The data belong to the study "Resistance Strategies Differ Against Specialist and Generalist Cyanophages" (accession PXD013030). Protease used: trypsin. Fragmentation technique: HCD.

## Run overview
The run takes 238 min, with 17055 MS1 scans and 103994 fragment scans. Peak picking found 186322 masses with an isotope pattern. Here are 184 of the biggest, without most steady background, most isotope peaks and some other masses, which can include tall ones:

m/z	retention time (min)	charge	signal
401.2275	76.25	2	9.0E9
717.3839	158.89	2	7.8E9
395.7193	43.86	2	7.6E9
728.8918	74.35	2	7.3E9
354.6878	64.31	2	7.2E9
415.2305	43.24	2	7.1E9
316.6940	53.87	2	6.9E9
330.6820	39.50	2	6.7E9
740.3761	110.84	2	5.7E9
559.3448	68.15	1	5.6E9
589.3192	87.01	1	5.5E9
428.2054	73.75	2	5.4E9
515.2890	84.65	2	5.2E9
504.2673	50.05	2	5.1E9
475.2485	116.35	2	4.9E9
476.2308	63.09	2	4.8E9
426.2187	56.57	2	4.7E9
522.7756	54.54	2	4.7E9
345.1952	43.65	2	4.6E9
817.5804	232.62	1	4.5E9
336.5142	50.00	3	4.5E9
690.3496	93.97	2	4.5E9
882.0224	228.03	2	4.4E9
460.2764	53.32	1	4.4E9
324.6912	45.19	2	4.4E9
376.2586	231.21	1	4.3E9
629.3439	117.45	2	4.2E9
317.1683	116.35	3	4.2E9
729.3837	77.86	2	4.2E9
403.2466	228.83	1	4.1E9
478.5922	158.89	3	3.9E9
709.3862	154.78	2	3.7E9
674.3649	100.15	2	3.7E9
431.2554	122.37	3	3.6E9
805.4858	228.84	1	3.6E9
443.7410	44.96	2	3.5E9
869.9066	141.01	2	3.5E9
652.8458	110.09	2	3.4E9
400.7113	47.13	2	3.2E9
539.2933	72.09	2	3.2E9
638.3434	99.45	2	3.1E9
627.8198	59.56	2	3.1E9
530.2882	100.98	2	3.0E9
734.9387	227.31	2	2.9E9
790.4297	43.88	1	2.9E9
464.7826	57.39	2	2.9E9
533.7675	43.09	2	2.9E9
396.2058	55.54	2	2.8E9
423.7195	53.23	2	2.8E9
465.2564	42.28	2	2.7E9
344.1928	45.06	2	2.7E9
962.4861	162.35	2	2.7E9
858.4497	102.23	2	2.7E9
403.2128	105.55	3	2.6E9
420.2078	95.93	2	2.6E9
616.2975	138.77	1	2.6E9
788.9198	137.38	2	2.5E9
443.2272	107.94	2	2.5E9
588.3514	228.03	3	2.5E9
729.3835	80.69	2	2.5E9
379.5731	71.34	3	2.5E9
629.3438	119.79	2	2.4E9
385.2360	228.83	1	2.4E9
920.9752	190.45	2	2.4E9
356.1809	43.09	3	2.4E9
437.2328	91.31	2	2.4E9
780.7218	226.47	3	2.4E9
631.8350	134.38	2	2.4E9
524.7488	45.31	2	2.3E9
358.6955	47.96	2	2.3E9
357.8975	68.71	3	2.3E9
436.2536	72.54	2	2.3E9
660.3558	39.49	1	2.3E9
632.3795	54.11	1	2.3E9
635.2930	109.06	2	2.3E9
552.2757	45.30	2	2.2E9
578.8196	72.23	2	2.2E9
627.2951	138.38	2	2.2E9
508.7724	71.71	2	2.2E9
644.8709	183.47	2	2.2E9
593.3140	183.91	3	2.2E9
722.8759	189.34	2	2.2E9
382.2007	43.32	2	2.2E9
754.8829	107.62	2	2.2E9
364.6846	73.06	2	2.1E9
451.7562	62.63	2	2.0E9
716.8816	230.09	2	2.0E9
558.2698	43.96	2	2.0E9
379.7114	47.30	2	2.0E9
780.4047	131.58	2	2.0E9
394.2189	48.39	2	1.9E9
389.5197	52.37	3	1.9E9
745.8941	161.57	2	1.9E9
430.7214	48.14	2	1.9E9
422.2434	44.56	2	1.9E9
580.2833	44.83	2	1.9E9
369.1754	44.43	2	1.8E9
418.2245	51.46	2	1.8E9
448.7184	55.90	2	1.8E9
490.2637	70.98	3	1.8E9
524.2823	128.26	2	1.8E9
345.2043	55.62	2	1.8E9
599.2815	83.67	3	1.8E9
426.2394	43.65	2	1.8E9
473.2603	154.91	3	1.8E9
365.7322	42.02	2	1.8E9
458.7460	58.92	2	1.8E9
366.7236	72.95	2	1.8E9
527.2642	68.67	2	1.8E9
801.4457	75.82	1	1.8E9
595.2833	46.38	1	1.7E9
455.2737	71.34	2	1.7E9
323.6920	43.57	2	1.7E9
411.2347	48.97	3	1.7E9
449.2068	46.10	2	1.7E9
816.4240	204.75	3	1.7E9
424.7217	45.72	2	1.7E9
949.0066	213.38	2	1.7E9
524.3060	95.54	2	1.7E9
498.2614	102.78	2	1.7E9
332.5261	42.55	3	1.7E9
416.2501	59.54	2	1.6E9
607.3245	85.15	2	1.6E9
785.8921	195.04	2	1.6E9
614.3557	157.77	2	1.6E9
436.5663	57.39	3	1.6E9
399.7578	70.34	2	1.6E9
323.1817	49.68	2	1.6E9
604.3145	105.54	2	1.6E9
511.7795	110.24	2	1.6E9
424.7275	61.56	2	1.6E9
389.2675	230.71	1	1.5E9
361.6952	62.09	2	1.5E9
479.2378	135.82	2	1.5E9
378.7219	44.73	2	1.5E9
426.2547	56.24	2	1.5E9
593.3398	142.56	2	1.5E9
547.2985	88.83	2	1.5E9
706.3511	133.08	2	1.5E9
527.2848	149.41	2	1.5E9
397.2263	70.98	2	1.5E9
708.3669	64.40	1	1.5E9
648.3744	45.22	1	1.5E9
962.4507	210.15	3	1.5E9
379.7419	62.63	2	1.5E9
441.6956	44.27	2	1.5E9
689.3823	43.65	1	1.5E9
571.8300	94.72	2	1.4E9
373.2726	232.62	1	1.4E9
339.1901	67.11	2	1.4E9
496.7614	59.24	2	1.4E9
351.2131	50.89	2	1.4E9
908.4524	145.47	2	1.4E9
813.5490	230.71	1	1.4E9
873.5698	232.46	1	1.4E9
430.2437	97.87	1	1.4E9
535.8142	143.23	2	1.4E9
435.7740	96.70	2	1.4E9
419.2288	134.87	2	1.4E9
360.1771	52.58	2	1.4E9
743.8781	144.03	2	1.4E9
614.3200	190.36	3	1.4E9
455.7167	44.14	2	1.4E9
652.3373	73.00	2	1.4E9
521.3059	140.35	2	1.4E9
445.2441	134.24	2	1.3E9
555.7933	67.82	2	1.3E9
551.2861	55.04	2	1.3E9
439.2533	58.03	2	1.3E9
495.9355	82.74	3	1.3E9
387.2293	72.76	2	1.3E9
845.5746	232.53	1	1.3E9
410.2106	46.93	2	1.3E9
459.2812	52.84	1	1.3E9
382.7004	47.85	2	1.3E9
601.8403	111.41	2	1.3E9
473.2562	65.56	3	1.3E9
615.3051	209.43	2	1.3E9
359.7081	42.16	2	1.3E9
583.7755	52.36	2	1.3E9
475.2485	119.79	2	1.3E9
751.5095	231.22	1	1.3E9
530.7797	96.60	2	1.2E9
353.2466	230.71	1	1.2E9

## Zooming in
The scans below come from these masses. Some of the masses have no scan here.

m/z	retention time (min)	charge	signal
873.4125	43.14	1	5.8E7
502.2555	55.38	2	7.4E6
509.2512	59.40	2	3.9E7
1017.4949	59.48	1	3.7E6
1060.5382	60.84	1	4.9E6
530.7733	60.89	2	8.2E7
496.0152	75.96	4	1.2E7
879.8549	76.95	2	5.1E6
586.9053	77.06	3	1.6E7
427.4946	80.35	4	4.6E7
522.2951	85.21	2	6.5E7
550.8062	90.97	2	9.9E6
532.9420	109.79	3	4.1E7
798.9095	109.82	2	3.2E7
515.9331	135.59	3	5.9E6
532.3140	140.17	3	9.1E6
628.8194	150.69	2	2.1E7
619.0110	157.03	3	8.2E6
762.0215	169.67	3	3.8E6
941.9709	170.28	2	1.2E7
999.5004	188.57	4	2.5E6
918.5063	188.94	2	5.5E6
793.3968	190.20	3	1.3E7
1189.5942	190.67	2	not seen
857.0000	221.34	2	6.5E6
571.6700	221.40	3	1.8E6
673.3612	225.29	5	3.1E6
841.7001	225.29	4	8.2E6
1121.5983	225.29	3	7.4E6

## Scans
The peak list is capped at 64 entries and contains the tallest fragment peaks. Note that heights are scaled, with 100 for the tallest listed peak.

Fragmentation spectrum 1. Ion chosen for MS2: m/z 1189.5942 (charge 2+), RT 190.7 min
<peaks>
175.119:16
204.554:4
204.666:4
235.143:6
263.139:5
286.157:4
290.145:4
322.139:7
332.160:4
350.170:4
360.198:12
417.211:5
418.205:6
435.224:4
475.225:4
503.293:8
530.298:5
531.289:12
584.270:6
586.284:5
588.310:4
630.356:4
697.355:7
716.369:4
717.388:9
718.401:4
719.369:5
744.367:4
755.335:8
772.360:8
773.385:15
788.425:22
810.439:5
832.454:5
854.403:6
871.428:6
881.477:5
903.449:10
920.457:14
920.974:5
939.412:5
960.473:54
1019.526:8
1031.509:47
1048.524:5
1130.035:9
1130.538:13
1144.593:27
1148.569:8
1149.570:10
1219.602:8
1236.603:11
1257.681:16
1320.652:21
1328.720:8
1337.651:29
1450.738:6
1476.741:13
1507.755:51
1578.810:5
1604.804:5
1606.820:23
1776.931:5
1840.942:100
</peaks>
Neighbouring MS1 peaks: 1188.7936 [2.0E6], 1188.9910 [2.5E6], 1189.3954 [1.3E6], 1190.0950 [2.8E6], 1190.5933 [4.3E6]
First choice: VWNSDGLVGITSTTDLTDSGLAR [0.99]
Labelled peaks: 1507.76 y15 | 1337.65 y13 | 1606.82 y16 | 175.12 y1 | 1236.60 y12 | 1149.57 y11 | 755.34 b7-NH3 | 503.29 y5 | 772.36 b7 | 871.43 b8 | 854.40 b8-NH3 | 1450.74 y14 | 832.45 y8 | 1776.93 y18 | 719.37 y7 | 1048.52 y10 | 286.16 b2 | 744.37 a7

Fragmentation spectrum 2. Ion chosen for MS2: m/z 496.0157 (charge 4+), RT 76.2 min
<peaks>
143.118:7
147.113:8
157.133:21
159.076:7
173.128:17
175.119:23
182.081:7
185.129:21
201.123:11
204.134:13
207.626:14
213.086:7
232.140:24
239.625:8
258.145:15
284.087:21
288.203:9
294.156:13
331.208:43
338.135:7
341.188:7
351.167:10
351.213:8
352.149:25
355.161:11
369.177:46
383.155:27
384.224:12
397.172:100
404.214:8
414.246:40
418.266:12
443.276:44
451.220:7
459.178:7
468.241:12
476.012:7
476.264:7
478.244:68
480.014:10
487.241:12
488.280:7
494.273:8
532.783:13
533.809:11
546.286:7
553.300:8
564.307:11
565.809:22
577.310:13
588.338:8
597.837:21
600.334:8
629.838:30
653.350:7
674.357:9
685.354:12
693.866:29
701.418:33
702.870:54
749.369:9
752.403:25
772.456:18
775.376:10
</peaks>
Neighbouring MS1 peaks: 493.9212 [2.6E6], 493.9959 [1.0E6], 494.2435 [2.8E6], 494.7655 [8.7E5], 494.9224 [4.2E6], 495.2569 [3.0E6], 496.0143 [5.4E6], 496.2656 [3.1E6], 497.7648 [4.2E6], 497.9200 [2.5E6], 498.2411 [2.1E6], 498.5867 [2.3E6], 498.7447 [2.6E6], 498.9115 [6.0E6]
First choice: VGHSLTQQGRPVSGVM[+15.9949]VGR [0.99]
Labelled peaks: 478.24 y4 | 702.87 b14++ | 331.21 y3 | 414.25 y4-CH4SO | 629.84 y12++ | 693.87 y13++ | 752.40 b15++ | 232.14 y2 | 175.12 y1 | 565.81 y11++ | 597.84 y12-CH4SO++ | 207.63 y4-CH4SO++ | 577.31 y5 | 294.16 b3 | 532.78 b10++ | 685.35 y13-NH3++ | 533.81 y11-CH4SO++ | 480.01 parent-CH4SO++++ | 674.36 b13++ | 494.27 b5 | 239.63 y4++ | 476.26 b5-H2O

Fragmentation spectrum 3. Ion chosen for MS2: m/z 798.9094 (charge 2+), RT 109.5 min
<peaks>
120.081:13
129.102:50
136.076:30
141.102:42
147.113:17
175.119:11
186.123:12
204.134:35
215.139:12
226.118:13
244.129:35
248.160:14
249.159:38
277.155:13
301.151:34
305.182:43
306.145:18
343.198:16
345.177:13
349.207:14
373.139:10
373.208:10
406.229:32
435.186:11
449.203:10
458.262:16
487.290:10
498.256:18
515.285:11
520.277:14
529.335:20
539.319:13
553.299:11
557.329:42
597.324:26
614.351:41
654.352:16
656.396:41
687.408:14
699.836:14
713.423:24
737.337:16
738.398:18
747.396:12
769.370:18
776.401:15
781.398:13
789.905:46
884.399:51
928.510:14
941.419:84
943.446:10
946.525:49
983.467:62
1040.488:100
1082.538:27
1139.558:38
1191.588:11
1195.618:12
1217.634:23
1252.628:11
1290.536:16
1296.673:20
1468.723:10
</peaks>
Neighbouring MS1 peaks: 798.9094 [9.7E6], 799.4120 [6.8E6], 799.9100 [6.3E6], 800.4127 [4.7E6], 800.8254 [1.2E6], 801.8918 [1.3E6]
First choice: none found

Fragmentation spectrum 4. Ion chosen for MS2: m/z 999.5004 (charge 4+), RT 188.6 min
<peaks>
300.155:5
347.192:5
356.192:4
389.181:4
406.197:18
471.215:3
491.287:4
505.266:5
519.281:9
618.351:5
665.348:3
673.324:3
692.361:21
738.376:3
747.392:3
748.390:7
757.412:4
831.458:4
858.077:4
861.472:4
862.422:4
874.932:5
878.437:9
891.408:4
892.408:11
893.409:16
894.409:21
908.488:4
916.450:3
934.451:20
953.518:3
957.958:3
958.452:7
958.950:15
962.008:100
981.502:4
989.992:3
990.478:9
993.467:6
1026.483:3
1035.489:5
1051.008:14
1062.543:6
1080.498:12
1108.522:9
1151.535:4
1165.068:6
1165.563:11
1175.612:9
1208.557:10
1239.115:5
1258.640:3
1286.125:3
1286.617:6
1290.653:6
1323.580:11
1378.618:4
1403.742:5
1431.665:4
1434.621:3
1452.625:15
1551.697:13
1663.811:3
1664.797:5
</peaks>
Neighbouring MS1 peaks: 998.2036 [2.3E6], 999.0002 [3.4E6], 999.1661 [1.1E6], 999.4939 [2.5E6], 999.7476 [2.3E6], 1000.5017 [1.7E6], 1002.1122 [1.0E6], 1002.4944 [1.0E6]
First choice: none found

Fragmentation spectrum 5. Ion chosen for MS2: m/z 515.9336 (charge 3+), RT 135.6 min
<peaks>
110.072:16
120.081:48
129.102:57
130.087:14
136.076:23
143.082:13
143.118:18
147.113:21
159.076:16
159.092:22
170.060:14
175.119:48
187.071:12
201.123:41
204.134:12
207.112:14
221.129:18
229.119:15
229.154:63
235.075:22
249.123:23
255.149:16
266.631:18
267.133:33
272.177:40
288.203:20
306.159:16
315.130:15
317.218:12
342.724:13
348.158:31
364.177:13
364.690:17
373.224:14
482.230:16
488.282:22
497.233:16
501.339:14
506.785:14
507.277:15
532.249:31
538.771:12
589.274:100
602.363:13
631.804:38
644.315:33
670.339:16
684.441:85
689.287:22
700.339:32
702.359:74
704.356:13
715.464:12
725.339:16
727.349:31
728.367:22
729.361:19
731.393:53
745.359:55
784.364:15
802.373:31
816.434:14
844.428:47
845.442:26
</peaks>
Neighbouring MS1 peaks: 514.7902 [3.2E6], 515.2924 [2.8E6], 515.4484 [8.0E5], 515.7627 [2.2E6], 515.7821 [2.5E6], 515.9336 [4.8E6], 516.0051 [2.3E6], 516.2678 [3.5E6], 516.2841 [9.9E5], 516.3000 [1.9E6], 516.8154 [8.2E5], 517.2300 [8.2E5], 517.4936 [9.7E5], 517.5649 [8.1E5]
First choice: RFPGADTVLGPEMR [0.99]
Labelled peaks: 589.27 y5 | 702.36 y6 | 745.36 b7 | 120.08 imm F | 175.12 y1 | 844.43 b8 | 644.32 b6 | 727.35 b7-H2O | 532.25 y4 | 266.63 y4++ | 306.16 y2 | 816.43 a8 | 364.18 b7-H2O++

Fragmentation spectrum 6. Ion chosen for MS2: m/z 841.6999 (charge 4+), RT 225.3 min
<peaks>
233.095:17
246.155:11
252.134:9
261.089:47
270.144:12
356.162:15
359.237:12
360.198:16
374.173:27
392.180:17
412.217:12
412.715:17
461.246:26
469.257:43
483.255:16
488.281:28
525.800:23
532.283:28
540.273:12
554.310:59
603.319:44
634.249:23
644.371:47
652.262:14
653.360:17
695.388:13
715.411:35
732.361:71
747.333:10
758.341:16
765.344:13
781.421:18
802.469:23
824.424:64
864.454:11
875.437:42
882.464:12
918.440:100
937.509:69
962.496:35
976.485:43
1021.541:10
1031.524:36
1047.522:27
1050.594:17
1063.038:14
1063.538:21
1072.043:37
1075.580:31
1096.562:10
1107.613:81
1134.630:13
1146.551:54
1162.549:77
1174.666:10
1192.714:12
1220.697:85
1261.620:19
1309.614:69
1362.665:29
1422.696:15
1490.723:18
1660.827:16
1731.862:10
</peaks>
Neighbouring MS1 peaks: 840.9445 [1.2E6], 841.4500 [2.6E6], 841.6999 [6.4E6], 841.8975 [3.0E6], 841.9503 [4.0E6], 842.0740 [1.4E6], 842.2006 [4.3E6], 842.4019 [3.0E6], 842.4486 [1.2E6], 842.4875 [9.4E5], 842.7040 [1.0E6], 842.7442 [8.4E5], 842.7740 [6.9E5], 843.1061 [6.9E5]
First choice: RQPEALELIGLPATAAAGLQTVDATC[+57.0215]AGVELAR as its M+1 isotope [0.99]
Labelled peaks: 1220.70 b11 | 1107.61 b10 | 1162.55 y11 | 937.51 b8 | 824.42 b7 | 554.31 b10++ | 644.37 y6 | 469.26 b8++ | 976.49 y9 | 875.44 y8 | 1072.04 y22++ | 715.41 y7 | 1362.67 y13 | 488.28 y4 | 1047.52 y10 | 525.80 b9++ | 1063.54 y22-NH3++ | 1261.62 y12 | 1490.72 y14 | 1050.59 b9 | 412.72 b7++ | 1660.83 y16 | 483.26 internal-PATAAA | 1063.04 y22-H2O++ | 695.39 b6 | 412.22 internal-PATAA | 359.24 y3 | 270.14 internal-PAT | 246.16 y2 | 1731.86 y17 | 252.13 internal-PAT-H2O

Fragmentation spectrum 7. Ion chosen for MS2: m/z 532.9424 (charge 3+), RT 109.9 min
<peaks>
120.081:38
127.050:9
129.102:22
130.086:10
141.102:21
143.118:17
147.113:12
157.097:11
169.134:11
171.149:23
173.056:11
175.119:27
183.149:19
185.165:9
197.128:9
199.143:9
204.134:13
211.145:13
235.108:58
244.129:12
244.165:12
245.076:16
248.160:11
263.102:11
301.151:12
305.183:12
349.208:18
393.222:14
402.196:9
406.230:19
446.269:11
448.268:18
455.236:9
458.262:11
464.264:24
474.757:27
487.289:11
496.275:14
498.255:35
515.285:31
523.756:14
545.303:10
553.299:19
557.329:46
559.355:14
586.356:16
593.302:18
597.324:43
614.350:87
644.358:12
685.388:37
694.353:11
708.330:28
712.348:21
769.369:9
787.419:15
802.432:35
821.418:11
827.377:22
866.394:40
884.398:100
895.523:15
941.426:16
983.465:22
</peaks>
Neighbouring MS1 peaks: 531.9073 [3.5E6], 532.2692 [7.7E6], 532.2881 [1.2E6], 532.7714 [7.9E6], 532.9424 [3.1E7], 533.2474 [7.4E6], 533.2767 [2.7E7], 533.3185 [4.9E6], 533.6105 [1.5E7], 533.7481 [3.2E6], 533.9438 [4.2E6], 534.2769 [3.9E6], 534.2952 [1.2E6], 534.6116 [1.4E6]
First choice: [+57.0215]-KDTLVVGDDTFTTK [0.60] / KD[+57.0215]TLVVGDDTFTTK [0.10] / K[+57.0215]DTLVVGDDTFTTK [0.05] / other [0.25]
The peaks do not settle the modification site.
Labelled peaks, assuming the first: 884.40 y8 | 614.35 b5 | 597.32 y5 | 866.39 y8-H2O | 120.08 imm F | 498.26 b4-NH3 | 515.29 b4 | 171.15 internal-VV-CO | 827.38 y7 | 983.47 y9 | 129.10 y1-H2O | 712.35 y6 | 349.21 y3 | 586.36 a5 | 496.28 y4 | 301.15 b2 | 147.11 y1 | 173.06 internal-GD | 157.10 internal-VG | 248.16 y2 | 487.29 a4 | 130.09 y1-NH3 | 199.14 internal-VV | 402.20 b3

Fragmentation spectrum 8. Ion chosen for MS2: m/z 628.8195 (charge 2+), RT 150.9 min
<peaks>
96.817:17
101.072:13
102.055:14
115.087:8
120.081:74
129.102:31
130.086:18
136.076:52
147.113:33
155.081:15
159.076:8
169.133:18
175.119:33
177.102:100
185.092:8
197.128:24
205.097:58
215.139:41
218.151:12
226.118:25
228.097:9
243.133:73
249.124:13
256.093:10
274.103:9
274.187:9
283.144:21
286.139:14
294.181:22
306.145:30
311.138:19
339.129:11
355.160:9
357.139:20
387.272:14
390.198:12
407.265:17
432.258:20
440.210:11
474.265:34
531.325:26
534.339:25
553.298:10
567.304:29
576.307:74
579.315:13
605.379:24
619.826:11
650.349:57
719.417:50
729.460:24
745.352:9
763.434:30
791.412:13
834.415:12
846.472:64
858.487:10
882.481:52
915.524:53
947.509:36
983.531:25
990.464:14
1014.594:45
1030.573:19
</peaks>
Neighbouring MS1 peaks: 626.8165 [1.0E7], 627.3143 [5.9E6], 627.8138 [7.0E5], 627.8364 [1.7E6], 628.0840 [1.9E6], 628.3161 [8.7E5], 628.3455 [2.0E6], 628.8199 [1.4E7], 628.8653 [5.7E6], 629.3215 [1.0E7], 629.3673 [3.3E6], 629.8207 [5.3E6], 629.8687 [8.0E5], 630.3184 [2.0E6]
First choice: N[+0.9840]GTTYNAFLVR [0.98]
Labelled peaks: 120.08 imm F | 882.48 y7 | 136.08 imm Y | 719.42 y6 | 175.12 y1 | 983.53 y8 | 534.34 y4 | 605.38 y5 | 357.14 b4-H2O | 387.27 y3 | 256.09 b3-H2O | 274.19 y2 | 274.10 b3

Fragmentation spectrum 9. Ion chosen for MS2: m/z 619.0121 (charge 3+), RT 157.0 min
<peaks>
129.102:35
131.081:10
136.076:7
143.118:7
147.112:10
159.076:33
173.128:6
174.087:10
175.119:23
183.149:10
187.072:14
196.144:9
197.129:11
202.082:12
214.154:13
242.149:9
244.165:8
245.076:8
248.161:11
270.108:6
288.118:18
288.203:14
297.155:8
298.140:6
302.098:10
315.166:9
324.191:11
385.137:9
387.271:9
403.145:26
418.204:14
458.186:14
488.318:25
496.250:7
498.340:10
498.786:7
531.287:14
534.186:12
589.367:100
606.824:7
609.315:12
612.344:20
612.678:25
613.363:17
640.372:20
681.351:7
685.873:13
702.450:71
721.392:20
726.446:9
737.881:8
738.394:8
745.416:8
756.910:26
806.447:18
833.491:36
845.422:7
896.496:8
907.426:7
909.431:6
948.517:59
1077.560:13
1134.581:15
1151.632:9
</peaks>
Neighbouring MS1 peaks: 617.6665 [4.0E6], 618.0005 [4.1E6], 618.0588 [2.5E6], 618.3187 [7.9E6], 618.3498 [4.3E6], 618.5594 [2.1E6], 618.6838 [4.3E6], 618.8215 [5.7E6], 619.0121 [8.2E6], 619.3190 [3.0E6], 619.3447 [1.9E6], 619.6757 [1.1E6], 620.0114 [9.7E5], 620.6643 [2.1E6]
First choice: QLVAAGERPDGVWLITK as its M+2 isotope [0.65] / Q[+0.9840]LVAAGERPDGVWLITK as its M+1 isotope [0.10] / other [0.25]
The extra dalton could be deamidation or an isotope peak.
Labelled peaks, assuming the first: 129.10 y1-H2O | 756.91 y14++ | 612.68 parent-H2O+++ 13C | 721.39 y13++ | 612.34 parent-H2O+++ | 806.45 y15++ | 214.15 a2 | 685.87 y12++ | 324.19 b3-NH3 | 248.16 y2 | 147.11 y1 | 242.15 b2 | 681.35 b13-H2O++

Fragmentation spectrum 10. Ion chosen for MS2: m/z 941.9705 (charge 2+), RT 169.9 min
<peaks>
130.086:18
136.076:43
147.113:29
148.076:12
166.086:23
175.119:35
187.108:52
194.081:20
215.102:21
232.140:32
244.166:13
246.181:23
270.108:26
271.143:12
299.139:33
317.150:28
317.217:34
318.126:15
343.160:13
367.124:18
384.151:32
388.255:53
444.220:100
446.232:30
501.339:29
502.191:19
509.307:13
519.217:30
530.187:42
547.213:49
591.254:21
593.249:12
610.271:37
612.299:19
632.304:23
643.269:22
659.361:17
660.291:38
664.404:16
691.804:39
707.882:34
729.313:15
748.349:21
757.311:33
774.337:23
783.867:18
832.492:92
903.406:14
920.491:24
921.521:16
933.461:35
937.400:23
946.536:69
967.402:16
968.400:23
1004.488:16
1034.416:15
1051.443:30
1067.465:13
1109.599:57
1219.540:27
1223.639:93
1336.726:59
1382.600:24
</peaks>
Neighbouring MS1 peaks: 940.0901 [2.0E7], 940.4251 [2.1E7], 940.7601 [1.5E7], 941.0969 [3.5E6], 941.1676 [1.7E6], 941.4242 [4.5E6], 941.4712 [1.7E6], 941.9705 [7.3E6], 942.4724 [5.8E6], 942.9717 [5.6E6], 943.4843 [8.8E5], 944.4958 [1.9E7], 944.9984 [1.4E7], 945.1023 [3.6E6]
First choice: PGDNYLNYNPAYIAAVK [0.99]
Labelled peaks: 1223.64 y11 | 832.49 y8 | 946.54 y9 | 1336.73 y12 | 1109.60 y10 | 388.26 y4 | 547.21 b5 | 136.08 imm Y | 530.19 b5-NH3 | 660.29 b6 | 933.46 parent-NH3++ | 317.22 y3 | 757.31 b7-NH3 | 384.15 b4 | 1051.44 b9 | 519.22 a5 | 147.11 y1 | 501.34 y5 | 1219.54 b11 | 270.11 b3 | 1382.60 b12 | 937.40 b8 | 632.30 a6 | 774.34 b7 | 246.18 y2 | 643.27 b6-NH3 | 130.09 y1-NH3 | 367.12 b4-NH3 | 664.40 y6 | 1034.42 b9-NH3

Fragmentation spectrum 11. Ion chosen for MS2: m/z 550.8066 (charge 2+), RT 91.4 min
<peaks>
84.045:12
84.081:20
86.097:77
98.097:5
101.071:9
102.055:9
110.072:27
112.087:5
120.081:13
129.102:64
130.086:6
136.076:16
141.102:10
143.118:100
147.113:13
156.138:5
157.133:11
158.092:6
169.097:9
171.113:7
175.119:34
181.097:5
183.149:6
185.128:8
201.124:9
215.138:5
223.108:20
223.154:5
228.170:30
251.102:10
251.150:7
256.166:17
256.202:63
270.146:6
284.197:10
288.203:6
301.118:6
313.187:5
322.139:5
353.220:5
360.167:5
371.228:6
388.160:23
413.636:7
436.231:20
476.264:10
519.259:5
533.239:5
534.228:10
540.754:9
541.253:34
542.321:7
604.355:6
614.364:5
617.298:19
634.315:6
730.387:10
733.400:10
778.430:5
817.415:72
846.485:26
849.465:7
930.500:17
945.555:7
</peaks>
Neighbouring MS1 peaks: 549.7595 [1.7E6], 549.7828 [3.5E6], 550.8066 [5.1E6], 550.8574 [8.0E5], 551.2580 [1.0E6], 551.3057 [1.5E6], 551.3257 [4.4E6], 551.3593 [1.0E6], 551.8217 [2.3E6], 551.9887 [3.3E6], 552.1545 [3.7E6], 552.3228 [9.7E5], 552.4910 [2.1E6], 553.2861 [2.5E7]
First choice: [+57.0215]-ILSLGEQQR [0.85] / other [0.15]
Labelled peaks: 143.12 a1 | 86.10 imm L/I | 817.42 y7 | 256.20 a2 | 175.12 y1 | 617.30 y5 | 930.50 y8 | 84.05 imm E-H2O | 284.20 b2 | 730.39 y6 | 101.07 imm Q | 102.06 imm E | 201.12 internal-LS | 171.11 b1 | 371.23 b3 | 158.09 y1-NH3 | 353.22 b3-H2O | 112.09 imm R-NH3

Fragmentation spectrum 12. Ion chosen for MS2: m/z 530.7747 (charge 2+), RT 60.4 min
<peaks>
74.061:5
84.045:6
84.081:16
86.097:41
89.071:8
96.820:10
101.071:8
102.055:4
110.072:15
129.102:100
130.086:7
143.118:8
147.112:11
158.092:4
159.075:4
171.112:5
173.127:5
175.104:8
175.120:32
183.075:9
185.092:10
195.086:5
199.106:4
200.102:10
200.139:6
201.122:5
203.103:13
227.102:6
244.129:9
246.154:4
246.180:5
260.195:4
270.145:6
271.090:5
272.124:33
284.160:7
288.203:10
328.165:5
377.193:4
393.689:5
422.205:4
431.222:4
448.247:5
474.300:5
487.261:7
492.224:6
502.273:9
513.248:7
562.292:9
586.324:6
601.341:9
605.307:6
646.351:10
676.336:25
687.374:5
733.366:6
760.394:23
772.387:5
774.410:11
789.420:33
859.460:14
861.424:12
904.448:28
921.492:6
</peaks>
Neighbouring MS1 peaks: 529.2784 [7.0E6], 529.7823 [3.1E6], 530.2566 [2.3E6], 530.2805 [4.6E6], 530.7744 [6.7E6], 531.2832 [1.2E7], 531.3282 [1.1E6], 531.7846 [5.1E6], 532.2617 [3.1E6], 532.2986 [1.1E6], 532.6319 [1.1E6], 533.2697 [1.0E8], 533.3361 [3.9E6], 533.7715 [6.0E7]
First choice: [+57.0215]-VDLNNSSVR [0.85] / other [0.15]
Labelled peaks: 129.10 a1 | 86.10 imm L/I | 272.12 b2 | 789.42 y7 | 175.12 y1 | 904.45 y8 | 676.34 y6 | 244.13 a2 | 562.29 y5 | 448.25 y4 | 772.39 y7-NH3 | 158.09 y1-NH3 | 431.22 y4-NH3

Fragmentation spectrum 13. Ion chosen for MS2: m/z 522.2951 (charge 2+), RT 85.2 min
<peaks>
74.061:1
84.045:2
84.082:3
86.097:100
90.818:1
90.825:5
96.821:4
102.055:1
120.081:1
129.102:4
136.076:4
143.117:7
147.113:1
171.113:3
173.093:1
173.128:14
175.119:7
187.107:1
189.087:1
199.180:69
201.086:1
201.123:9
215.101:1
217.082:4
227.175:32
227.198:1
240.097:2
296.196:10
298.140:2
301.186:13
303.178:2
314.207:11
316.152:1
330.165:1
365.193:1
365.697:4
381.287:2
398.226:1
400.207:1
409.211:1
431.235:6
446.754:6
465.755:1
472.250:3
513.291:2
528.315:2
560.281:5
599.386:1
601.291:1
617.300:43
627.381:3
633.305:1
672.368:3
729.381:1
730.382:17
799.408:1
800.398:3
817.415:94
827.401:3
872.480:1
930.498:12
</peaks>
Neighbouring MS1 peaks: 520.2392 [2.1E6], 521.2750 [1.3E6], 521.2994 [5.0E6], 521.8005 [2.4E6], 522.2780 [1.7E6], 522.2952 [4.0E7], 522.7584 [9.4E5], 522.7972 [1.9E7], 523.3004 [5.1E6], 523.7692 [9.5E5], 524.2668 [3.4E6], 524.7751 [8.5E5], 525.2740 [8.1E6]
Relative to scan 11, this peptide measures about 57.02 Da lighter. Recurring here: scan 11's y1, y5, y6, y7 and y8. Moved by the same mass: scan 11's b2 to 227.18, b3 to 314.21.
First choice: ILSLGEQQR [0.99]
Labelled peaks: 86.10 imm L/I | 817.42 y7 | 199.18 a2 | 617.30 y5 | 227.18 b2 | 730.38 y6 | 173.13 internal-LS-CO | 930.50 y8 | 314.21 b3 | 296.20 b3-H2O | 201.12 internal-LS | 175.12 y1 | 143.12 internal-LG-CO | 431.24 y3 | 560.28 y4 | 365.70 y6++ | 171.11 internal-LG | 800.40 y7-NH3 | 303.18 y2 | 84.05 imm E-H2O | 513.29 parent-H2O++ | 799.41 y7-H2O | 465.76 y8++ | 102.06 imm E | 409.21 y7++ | 400.21 y7-H2O++

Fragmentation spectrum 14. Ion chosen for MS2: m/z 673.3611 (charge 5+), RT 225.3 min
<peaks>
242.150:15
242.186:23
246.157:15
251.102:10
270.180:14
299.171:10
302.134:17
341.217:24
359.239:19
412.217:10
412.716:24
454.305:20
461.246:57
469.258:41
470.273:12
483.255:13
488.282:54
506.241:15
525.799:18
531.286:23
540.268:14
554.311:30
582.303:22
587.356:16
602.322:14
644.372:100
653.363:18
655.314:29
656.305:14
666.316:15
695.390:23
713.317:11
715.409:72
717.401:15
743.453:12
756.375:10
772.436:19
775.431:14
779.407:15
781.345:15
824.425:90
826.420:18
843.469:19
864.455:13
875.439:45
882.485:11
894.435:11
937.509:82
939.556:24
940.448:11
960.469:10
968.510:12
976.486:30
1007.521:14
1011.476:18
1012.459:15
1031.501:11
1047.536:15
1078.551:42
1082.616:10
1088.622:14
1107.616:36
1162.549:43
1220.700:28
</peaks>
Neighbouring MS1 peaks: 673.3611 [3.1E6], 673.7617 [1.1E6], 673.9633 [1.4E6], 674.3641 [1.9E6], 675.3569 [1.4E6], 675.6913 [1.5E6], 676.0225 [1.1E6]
First choice: RQPEALELIGLPATAAAGLQTVDATC[+57.0215]AGVELAR [0.99]
Labelled peaks: 644.37 y6 | 824.43 b7 | 937.51 b8 | 715.41 y7 | 488.28 y4 | 875.44 y8 | 1162.55 y11 | 469.26 b8++ | 1107.62 b10 | 976.49 y9 | 554.31 b10++ | 1220.70 b11 | 412.72 b7++ | 582.30 b5 | 843.47 b17-NH3++ | 359.24 y3 | 525.80 b9++ | 587.36 y5 | 242.15 internal-LQ | 246.16 y2 | 540.27 internal-PEALE | 483.26 internal-PATAAA | 470.27 y4-H2O | 299.17 internal-GLQ | 412.22 internal-PATAA

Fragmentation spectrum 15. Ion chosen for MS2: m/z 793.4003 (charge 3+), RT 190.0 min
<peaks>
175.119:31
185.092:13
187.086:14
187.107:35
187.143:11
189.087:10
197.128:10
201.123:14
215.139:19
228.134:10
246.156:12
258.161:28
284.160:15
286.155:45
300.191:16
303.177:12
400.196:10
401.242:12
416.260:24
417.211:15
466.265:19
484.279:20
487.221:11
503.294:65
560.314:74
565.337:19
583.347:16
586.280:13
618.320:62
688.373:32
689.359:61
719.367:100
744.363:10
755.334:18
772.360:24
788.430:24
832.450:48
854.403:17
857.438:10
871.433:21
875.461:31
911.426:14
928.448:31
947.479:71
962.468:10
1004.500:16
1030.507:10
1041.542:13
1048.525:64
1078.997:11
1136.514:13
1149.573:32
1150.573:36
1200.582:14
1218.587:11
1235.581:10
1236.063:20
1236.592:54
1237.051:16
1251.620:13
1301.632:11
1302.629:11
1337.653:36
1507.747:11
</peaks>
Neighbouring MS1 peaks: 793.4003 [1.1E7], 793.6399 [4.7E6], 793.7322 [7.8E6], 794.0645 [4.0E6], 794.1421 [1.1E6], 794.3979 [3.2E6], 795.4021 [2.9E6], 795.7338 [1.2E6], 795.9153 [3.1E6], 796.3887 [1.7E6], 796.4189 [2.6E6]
Same neutral mass as scan 1, in a different charge state. The peaks in common include scan 1's y1, y5, y7, y8, y10, y11, y13 and y15.
First choice: VWNSDGLVGITSTTDLTDSGLAR [0.99]
Labelled peaks: 719.37 y7 | 947.48 y9 | 503.29 y5 | 1048.53 y10 | 618.32 y6 | 832.45 y8 | 286.16 b2 | 1150.57 y11 13C | 1337.65 y13 | 1149.57 y11 | 928.45 b9 | 175.12 y1 | 258.16 a2 | 416.26 y4 | 772.36 b7 | 871.43 b8 | 215.14 internal-IT | 755.33 b7-NH3 | 854.40 b8-NH3 | 911.43 b9-NH3 | 1041.54 b10 | 246.16 y2 | 1507.75 y15 | 187.14 internal-IT-CO | 1218.59 y12-H2O | 1030.51 y10-H2O | 400.20 b3 | 744.36 a7 | 197.13 internal-IT-H2O | 189.09 internal-TS

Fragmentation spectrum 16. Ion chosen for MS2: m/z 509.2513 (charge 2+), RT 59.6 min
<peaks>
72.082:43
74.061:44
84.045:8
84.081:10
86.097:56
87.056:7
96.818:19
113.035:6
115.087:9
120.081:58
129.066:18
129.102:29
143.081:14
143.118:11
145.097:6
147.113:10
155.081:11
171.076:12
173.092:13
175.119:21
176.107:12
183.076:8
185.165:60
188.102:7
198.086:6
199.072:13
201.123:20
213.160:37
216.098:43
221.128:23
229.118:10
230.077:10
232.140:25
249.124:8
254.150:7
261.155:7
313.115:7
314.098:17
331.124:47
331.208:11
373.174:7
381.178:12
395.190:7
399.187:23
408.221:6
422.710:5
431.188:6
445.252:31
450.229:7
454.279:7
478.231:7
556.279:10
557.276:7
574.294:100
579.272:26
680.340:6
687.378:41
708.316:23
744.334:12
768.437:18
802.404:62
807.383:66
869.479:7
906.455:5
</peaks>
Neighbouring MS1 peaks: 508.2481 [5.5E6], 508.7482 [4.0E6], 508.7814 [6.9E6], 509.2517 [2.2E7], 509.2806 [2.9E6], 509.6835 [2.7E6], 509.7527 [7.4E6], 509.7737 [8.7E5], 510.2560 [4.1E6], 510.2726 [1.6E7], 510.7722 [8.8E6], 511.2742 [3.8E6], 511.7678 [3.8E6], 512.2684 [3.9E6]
First choice: TNDIENVGR [0.99]
Labelled peaks: 574.29 y5 | 802.40 y7 | 86.10 imm L/I | 331.12 b3 | 74.06 a1 | 72.08 imm V | 216.10 b2 | 687.38 y6 | 445.25 y4 | 232.14 y2 | 175.12 y1 | 201.12 internal-DI-CO | 314.10 b3-NH3 | 199.07 b2-NH3 | 331.21 y3 | 229.12 internal-DI | 556.28 y5-H2O | 230.08 internal-ND | 84.05 imm E-H2O | 87.06 imm N | 188.10 a2 | 313.12 b3-H2O | 198.09 b2-H2O

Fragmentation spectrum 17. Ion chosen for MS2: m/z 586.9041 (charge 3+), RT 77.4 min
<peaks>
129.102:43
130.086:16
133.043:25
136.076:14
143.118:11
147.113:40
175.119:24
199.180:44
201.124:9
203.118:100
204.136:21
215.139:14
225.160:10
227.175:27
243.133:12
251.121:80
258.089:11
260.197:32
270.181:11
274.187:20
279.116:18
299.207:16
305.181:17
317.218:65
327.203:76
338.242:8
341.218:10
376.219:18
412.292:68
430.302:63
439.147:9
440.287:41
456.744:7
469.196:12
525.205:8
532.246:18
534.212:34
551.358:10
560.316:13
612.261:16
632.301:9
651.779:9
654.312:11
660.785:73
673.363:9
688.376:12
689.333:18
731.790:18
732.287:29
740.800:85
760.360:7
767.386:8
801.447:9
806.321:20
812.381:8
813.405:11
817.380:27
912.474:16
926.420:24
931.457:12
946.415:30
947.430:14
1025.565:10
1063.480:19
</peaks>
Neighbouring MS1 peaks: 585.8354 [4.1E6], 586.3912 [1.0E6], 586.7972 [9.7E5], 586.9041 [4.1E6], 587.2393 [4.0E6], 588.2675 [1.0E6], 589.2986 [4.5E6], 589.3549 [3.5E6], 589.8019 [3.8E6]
First choice: FMC[+57.0215]PC[+57.0215]HGSQYDATGK [0.99]
Labelled peaks: 740.80 y13++ | 251.12 a2 | 660.79 y12++ | 129.10 y1-H2O | 147.11 y1 | 732.29 y13-NH3++ | 133.04 imm C(cam) | 926.42 y9 | 204.14 y2 | 806.32 y14++ | 1063.48 y10 | 279.12 b2 | 532.25 y10++ | 731.79 y13-H2O++ | 376.22 y4 | 305.18 y3 | 612.26 y11++ | 130.09 y1-NH3 | 136.08 imm Y | 654.31 y6 | 439.15 b3 | 651.78 y12-H2O++

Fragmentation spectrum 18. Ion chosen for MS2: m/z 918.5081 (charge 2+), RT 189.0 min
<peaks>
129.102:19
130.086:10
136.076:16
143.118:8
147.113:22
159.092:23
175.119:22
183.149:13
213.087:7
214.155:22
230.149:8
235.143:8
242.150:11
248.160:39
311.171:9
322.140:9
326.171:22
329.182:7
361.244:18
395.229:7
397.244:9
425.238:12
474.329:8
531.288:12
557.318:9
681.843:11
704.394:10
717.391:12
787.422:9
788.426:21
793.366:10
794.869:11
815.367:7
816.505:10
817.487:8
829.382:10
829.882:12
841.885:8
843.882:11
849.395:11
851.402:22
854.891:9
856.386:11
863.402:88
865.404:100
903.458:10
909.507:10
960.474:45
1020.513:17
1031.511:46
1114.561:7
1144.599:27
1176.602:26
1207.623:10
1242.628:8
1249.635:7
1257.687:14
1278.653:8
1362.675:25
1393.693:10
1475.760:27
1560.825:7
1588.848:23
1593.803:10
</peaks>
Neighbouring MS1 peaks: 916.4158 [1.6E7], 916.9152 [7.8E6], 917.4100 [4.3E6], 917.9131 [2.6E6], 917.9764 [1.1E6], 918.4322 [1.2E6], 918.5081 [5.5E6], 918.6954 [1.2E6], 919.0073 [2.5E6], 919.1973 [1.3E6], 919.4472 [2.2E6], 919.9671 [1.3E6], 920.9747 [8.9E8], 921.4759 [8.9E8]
First choice: [-17.0265]-QLVAAGERPDGVWLITK [0.90]
Labelled peaks: 248.16 y2 | 1475.76 b14 | 1176.60 b12 | 1362.68 b13 | 1588.85 b15 | 159.09 imm W | 147.11 y1 | 129.10 y1-H2O | 361.24 y3 | 1020.51 b10 | 242.15 internal-VAA | 681.84 b13++ | 909.51 parent-H2O++ | 130.09 y1-NH3 | 816.51 y7 | 474.33 y4 | 230.15 y2-H2O | 395.23 b4

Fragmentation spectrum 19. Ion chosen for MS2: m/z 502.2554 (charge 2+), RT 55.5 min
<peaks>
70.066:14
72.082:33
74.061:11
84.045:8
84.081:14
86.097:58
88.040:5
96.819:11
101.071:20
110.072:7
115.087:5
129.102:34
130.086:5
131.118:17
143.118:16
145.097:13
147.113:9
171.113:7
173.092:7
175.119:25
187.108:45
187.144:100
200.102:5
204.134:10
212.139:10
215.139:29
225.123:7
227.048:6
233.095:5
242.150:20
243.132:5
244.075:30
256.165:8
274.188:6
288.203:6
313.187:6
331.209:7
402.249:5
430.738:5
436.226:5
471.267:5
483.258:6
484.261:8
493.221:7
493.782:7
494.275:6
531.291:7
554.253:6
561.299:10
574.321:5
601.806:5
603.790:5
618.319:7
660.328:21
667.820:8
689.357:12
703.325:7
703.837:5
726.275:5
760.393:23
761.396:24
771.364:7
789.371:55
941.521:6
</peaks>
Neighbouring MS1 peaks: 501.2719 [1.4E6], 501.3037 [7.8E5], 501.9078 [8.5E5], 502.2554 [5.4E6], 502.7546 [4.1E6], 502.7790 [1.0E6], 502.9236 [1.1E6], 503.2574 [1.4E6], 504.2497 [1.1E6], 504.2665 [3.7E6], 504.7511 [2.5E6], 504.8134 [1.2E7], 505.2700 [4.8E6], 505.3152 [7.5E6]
First choice: TLEEEQVR [0.99]
Labelled peaks: 187.14 a2 | 86.10 imm L/I | 789.37 y6 | 72.08 imm V | 215.14 b2 | 175.12 y1 | 660.33 y5 | 101.07 imm Q | 74.06 a1 | 84.05 imm E-H2O | 771.36 y6-H2O | 531.29 y4 | 274.19 y2 | 402.25 y3
Probable second peptide in the scan: LQAAGVESAR, 2+, precursor 501.27. Ions: 242.15 b2 | 313.19 b3 | 561.30 y5 | 618.32 y6 | 689.36 y7 | 760.39 y8

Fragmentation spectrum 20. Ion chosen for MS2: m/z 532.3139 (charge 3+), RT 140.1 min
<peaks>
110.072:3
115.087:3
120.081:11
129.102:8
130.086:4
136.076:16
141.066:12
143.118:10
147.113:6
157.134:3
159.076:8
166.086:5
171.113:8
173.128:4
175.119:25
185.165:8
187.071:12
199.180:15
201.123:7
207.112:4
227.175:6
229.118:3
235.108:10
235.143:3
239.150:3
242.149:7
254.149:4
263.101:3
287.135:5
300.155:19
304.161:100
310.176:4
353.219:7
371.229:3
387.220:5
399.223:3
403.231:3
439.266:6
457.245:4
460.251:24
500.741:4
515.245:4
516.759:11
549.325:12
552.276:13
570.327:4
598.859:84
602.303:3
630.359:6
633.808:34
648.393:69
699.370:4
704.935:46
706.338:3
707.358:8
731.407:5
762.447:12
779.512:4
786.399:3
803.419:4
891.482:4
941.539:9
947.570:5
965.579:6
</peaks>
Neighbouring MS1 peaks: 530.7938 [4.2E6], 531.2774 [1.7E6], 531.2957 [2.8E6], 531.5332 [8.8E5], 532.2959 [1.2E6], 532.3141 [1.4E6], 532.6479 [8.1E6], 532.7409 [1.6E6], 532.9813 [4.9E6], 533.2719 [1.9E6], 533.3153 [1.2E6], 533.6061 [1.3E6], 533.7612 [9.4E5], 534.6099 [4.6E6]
First choice: ADLVVRPLTVAGVER [0.99]
Labelled peaks: 304.16 y2 | 598.86 y11++ | 648.39 y12++ | 704.94 y13++ | 175.12 y1 | 460.25 y4 | 300.16 b3 | 762.45 y14++ | 187.07 b2 | 549.33 y10++ | 143.12 internal-VA-CO | 941.54 y9 | 171.11 internal-VA | 159.08 a2 | 201.12 internal-TV | 965.58 b9 | 630.36 y6 | 287.14 y2-NH3 | 947.57 b9-H2O | 731.41 y7 | 173.13 internal-TV-CO | 403.23 y3 | 399.22 b4 | 371.23 a4 | 229.12 internal-DL

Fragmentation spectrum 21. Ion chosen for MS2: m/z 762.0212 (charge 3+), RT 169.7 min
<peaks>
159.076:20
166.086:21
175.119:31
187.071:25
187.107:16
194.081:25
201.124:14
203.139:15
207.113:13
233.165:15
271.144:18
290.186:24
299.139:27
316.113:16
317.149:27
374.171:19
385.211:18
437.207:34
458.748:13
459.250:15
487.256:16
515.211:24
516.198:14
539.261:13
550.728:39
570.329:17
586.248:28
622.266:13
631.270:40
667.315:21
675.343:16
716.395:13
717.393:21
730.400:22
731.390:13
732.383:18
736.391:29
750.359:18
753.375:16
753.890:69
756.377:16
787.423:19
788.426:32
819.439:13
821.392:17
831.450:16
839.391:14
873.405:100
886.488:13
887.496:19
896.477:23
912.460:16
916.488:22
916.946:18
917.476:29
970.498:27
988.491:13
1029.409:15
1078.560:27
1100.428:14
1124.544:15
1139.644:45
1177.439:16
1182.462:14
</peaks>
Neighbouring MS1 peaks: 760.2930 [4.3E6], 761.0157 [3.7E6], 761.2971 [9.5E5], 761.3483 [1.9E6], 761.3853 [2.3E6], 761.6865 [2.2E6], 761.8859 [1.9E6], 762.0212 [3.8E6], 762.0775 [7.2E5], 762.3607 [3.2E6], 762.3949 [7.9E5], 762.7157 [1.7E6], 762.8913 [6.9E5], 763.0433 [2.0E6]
First choice: DAEAEQQQEAAAAPSPAWGATAL as its M+1 isotope [0.80] / other [0.20]
Labelled peaks: 970.50 y10 | 187.07 b2 | 159.08 a2 | 316.11 b3 | 203.14 y2 | 1029.41 b9 | 516.20 b5

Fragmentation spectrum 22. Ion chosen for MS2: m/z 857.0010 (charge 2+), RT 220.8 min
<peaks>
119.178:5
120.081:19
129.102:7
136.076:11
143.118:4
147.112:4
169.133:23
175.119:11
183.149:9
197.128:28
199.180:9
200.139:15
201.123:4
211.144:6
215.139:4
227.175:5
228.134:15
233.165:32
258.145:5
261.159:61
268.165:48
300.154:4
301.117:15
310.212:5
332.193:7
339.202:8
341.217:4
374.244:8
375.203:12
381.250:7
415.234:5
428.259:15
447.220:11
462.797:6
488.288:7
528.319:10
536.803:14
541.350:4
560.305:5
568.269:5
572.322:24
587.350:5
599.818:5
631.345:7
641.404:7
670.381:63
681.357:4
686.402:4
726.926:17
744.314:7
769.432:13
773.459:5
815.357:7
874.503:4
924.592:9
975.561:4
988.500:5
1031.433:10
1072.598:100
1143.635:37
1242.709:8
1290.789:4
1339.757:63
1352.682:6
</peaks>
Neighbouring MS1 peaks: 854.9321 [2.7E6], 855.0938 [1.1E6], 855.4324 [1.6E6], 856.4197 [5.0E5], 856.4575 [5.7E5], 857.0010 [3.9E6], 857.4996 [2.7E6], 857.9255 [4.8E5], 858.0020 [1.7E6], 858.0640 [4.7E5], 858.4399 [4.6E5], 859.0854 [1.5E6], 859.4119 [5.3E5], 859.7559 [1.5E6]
First choice: FLLPVAPTTSVGELLR [0.99]
Labelled peaks: 1072.60 y10 | 1339.76 y13 | 670.38 y13++ | 261.16 b2 | 268.17 internal-PVA | 1143.64 y11 | 233.17 a2 | 197.13 internal-PV | 572.32 y11++ | 169.13 internal-PV-CO | 120.08 imm F | 726.93 y14++ | 536.80 y10++ | 175.12 y1 | 199.18 internal-LL-CO | 183.15 internal-LP-CO | 374.24 b3 | 1242.71 y12 | 641.40 b6 | 381.25 internal-LPVA | 211.14 internal-LP | 310.21 internal-LPV | 587.35 y5 | 227.18 internal-LL | 874.50 y8 | 300.15 internal-PTT

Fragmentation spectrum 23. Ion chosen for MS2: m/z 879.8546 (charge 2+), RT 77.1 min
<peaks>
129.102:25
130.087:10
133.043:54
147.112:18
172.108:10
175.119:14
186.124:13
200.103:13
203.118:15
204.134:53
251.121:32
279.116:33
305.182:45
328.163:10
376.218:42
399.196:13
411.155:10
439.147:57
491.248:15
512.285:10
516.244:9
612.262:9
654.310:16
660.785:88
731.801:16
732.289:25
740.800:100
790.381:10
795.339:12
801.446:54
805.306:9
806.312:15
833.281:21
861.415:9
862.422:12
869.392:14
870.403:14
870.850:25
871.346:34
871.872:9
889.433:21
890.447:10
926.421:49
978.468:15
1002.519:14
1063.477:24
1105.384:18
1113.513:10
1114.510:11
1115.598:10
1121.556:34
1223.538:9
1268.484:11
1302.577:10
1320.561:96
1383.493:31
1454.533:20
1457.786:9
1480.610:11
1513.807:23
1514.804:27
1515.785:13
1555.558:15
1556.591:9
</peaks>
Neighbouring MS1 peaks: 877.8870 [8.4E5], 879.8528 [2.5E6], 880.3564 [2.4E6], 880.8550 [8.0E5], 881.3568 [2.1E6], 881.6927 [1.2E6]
Same neutral mass as scan 17, at another charge and at about the same time. The peaks in common include scan 17's y4, y6, y9, y10, y11++, y12++, y13++ and y14++.
First choice: FMC[+57.0215]PC[+57.0215]HGSQYDATGK [0.99]
Labelled peaks: 740.80 y13++ | 1320.56 y12 | 660.79 y12++ | 439.15 b3 | 133.04 imm C(cam) | 204.13 y2 | 926.42 y9 | 305.18 y3 | 376.22 y4 | 871.35 parent-NH3++ | 279.12 b2 | 251.12 a2 | 1383.49 b11 | 732.29 y13-NH3++ | 870.85 parent-H2O++ | 129.10 y1-H2O | 1063.48 y10 | 833.28 b6 | 1454.53 b12 | 147.11 y1 | 1105.38 b9 | 731.80 y13-H2O++ | 654.31 y6 | 1555.56 b13 | 491.25 y5 | 806.31 y14++ | 870.40 y8 13C | 869.39 y8 | 186.12 y2-H2O | 1480.61 y13 | 130.09 y1-NH3 | 411.16 a3 | 612.26 y11++

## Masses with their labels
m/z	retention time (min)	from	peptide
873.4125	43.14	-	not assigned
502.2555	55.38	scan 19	TLEEEQVR
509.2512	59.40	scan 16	TNDIENVGR
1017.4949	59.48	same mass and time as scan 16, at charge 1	TNDIENVGR
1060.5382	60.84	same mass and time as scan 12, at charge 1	[+57.0215]-VDLNNSSVR
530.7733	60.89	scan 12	[+57.0215]-VDLNNSSVR
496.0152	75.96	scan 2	VGHSLTQQGRPVSGVM[+15.9949]VGR
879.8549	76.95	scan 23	FMC[+57.0215]PC[+57.0215]HGSQYDATGK
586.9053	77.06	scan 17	FMC[+57.0215]PC[+57.0215]HGSQYDATGK
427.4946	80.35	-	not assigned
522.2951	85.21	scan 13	ILSLGEQQR
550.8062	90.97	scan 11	[+57.0215]-ILSLGEQQR
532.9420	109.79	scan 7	[+57.0215]-KDTLVVGDDTFTTK (uncertain)
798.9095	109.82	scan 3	not assigned
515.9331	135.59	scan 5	RFPGADTVLGPEMR
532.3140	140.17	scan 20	ADLVVRPLTVAGVER
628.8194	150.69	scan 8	N[+0.9840]GTTYNAFLVR
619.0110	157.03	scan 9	QLVAAGERPDGVWLITK as its M+2 isotope (uncertain)
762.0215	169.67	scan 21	DAEAEQQQEAAAAPSPAWGATAL as its M+1 isotope (uncertain)
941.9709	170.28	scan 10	PGDNYLNYNPAYIAAVK
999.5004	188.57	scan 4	not assigned
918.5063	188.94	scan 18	[-17.0265]-QLVAAGERPDGVWLITK
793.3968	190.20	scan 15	VWNSDGLVGITSTTDLTDSGLAR
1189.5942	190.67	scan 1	VWNSDGLVGITSTTDLTDSGLAR
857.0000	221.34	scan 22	FLLPVAPTTSVGELLR
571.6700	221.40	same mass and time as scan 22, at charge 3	FLLPVAPTTSVGELLR
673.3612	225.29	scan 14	RQPEALELIGLPATAAAGLQTVDATC[+57.0215]AGVELAR
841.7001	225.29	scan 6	RQPEALELIGLPATAAAGLQTVDATC[+57.0215]AGVELAR as its M+1 isotope
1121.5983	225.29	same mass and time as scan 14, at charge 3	RQPEALELIGLPATAAAGLQTVDATC[+57.0215]AGVELAR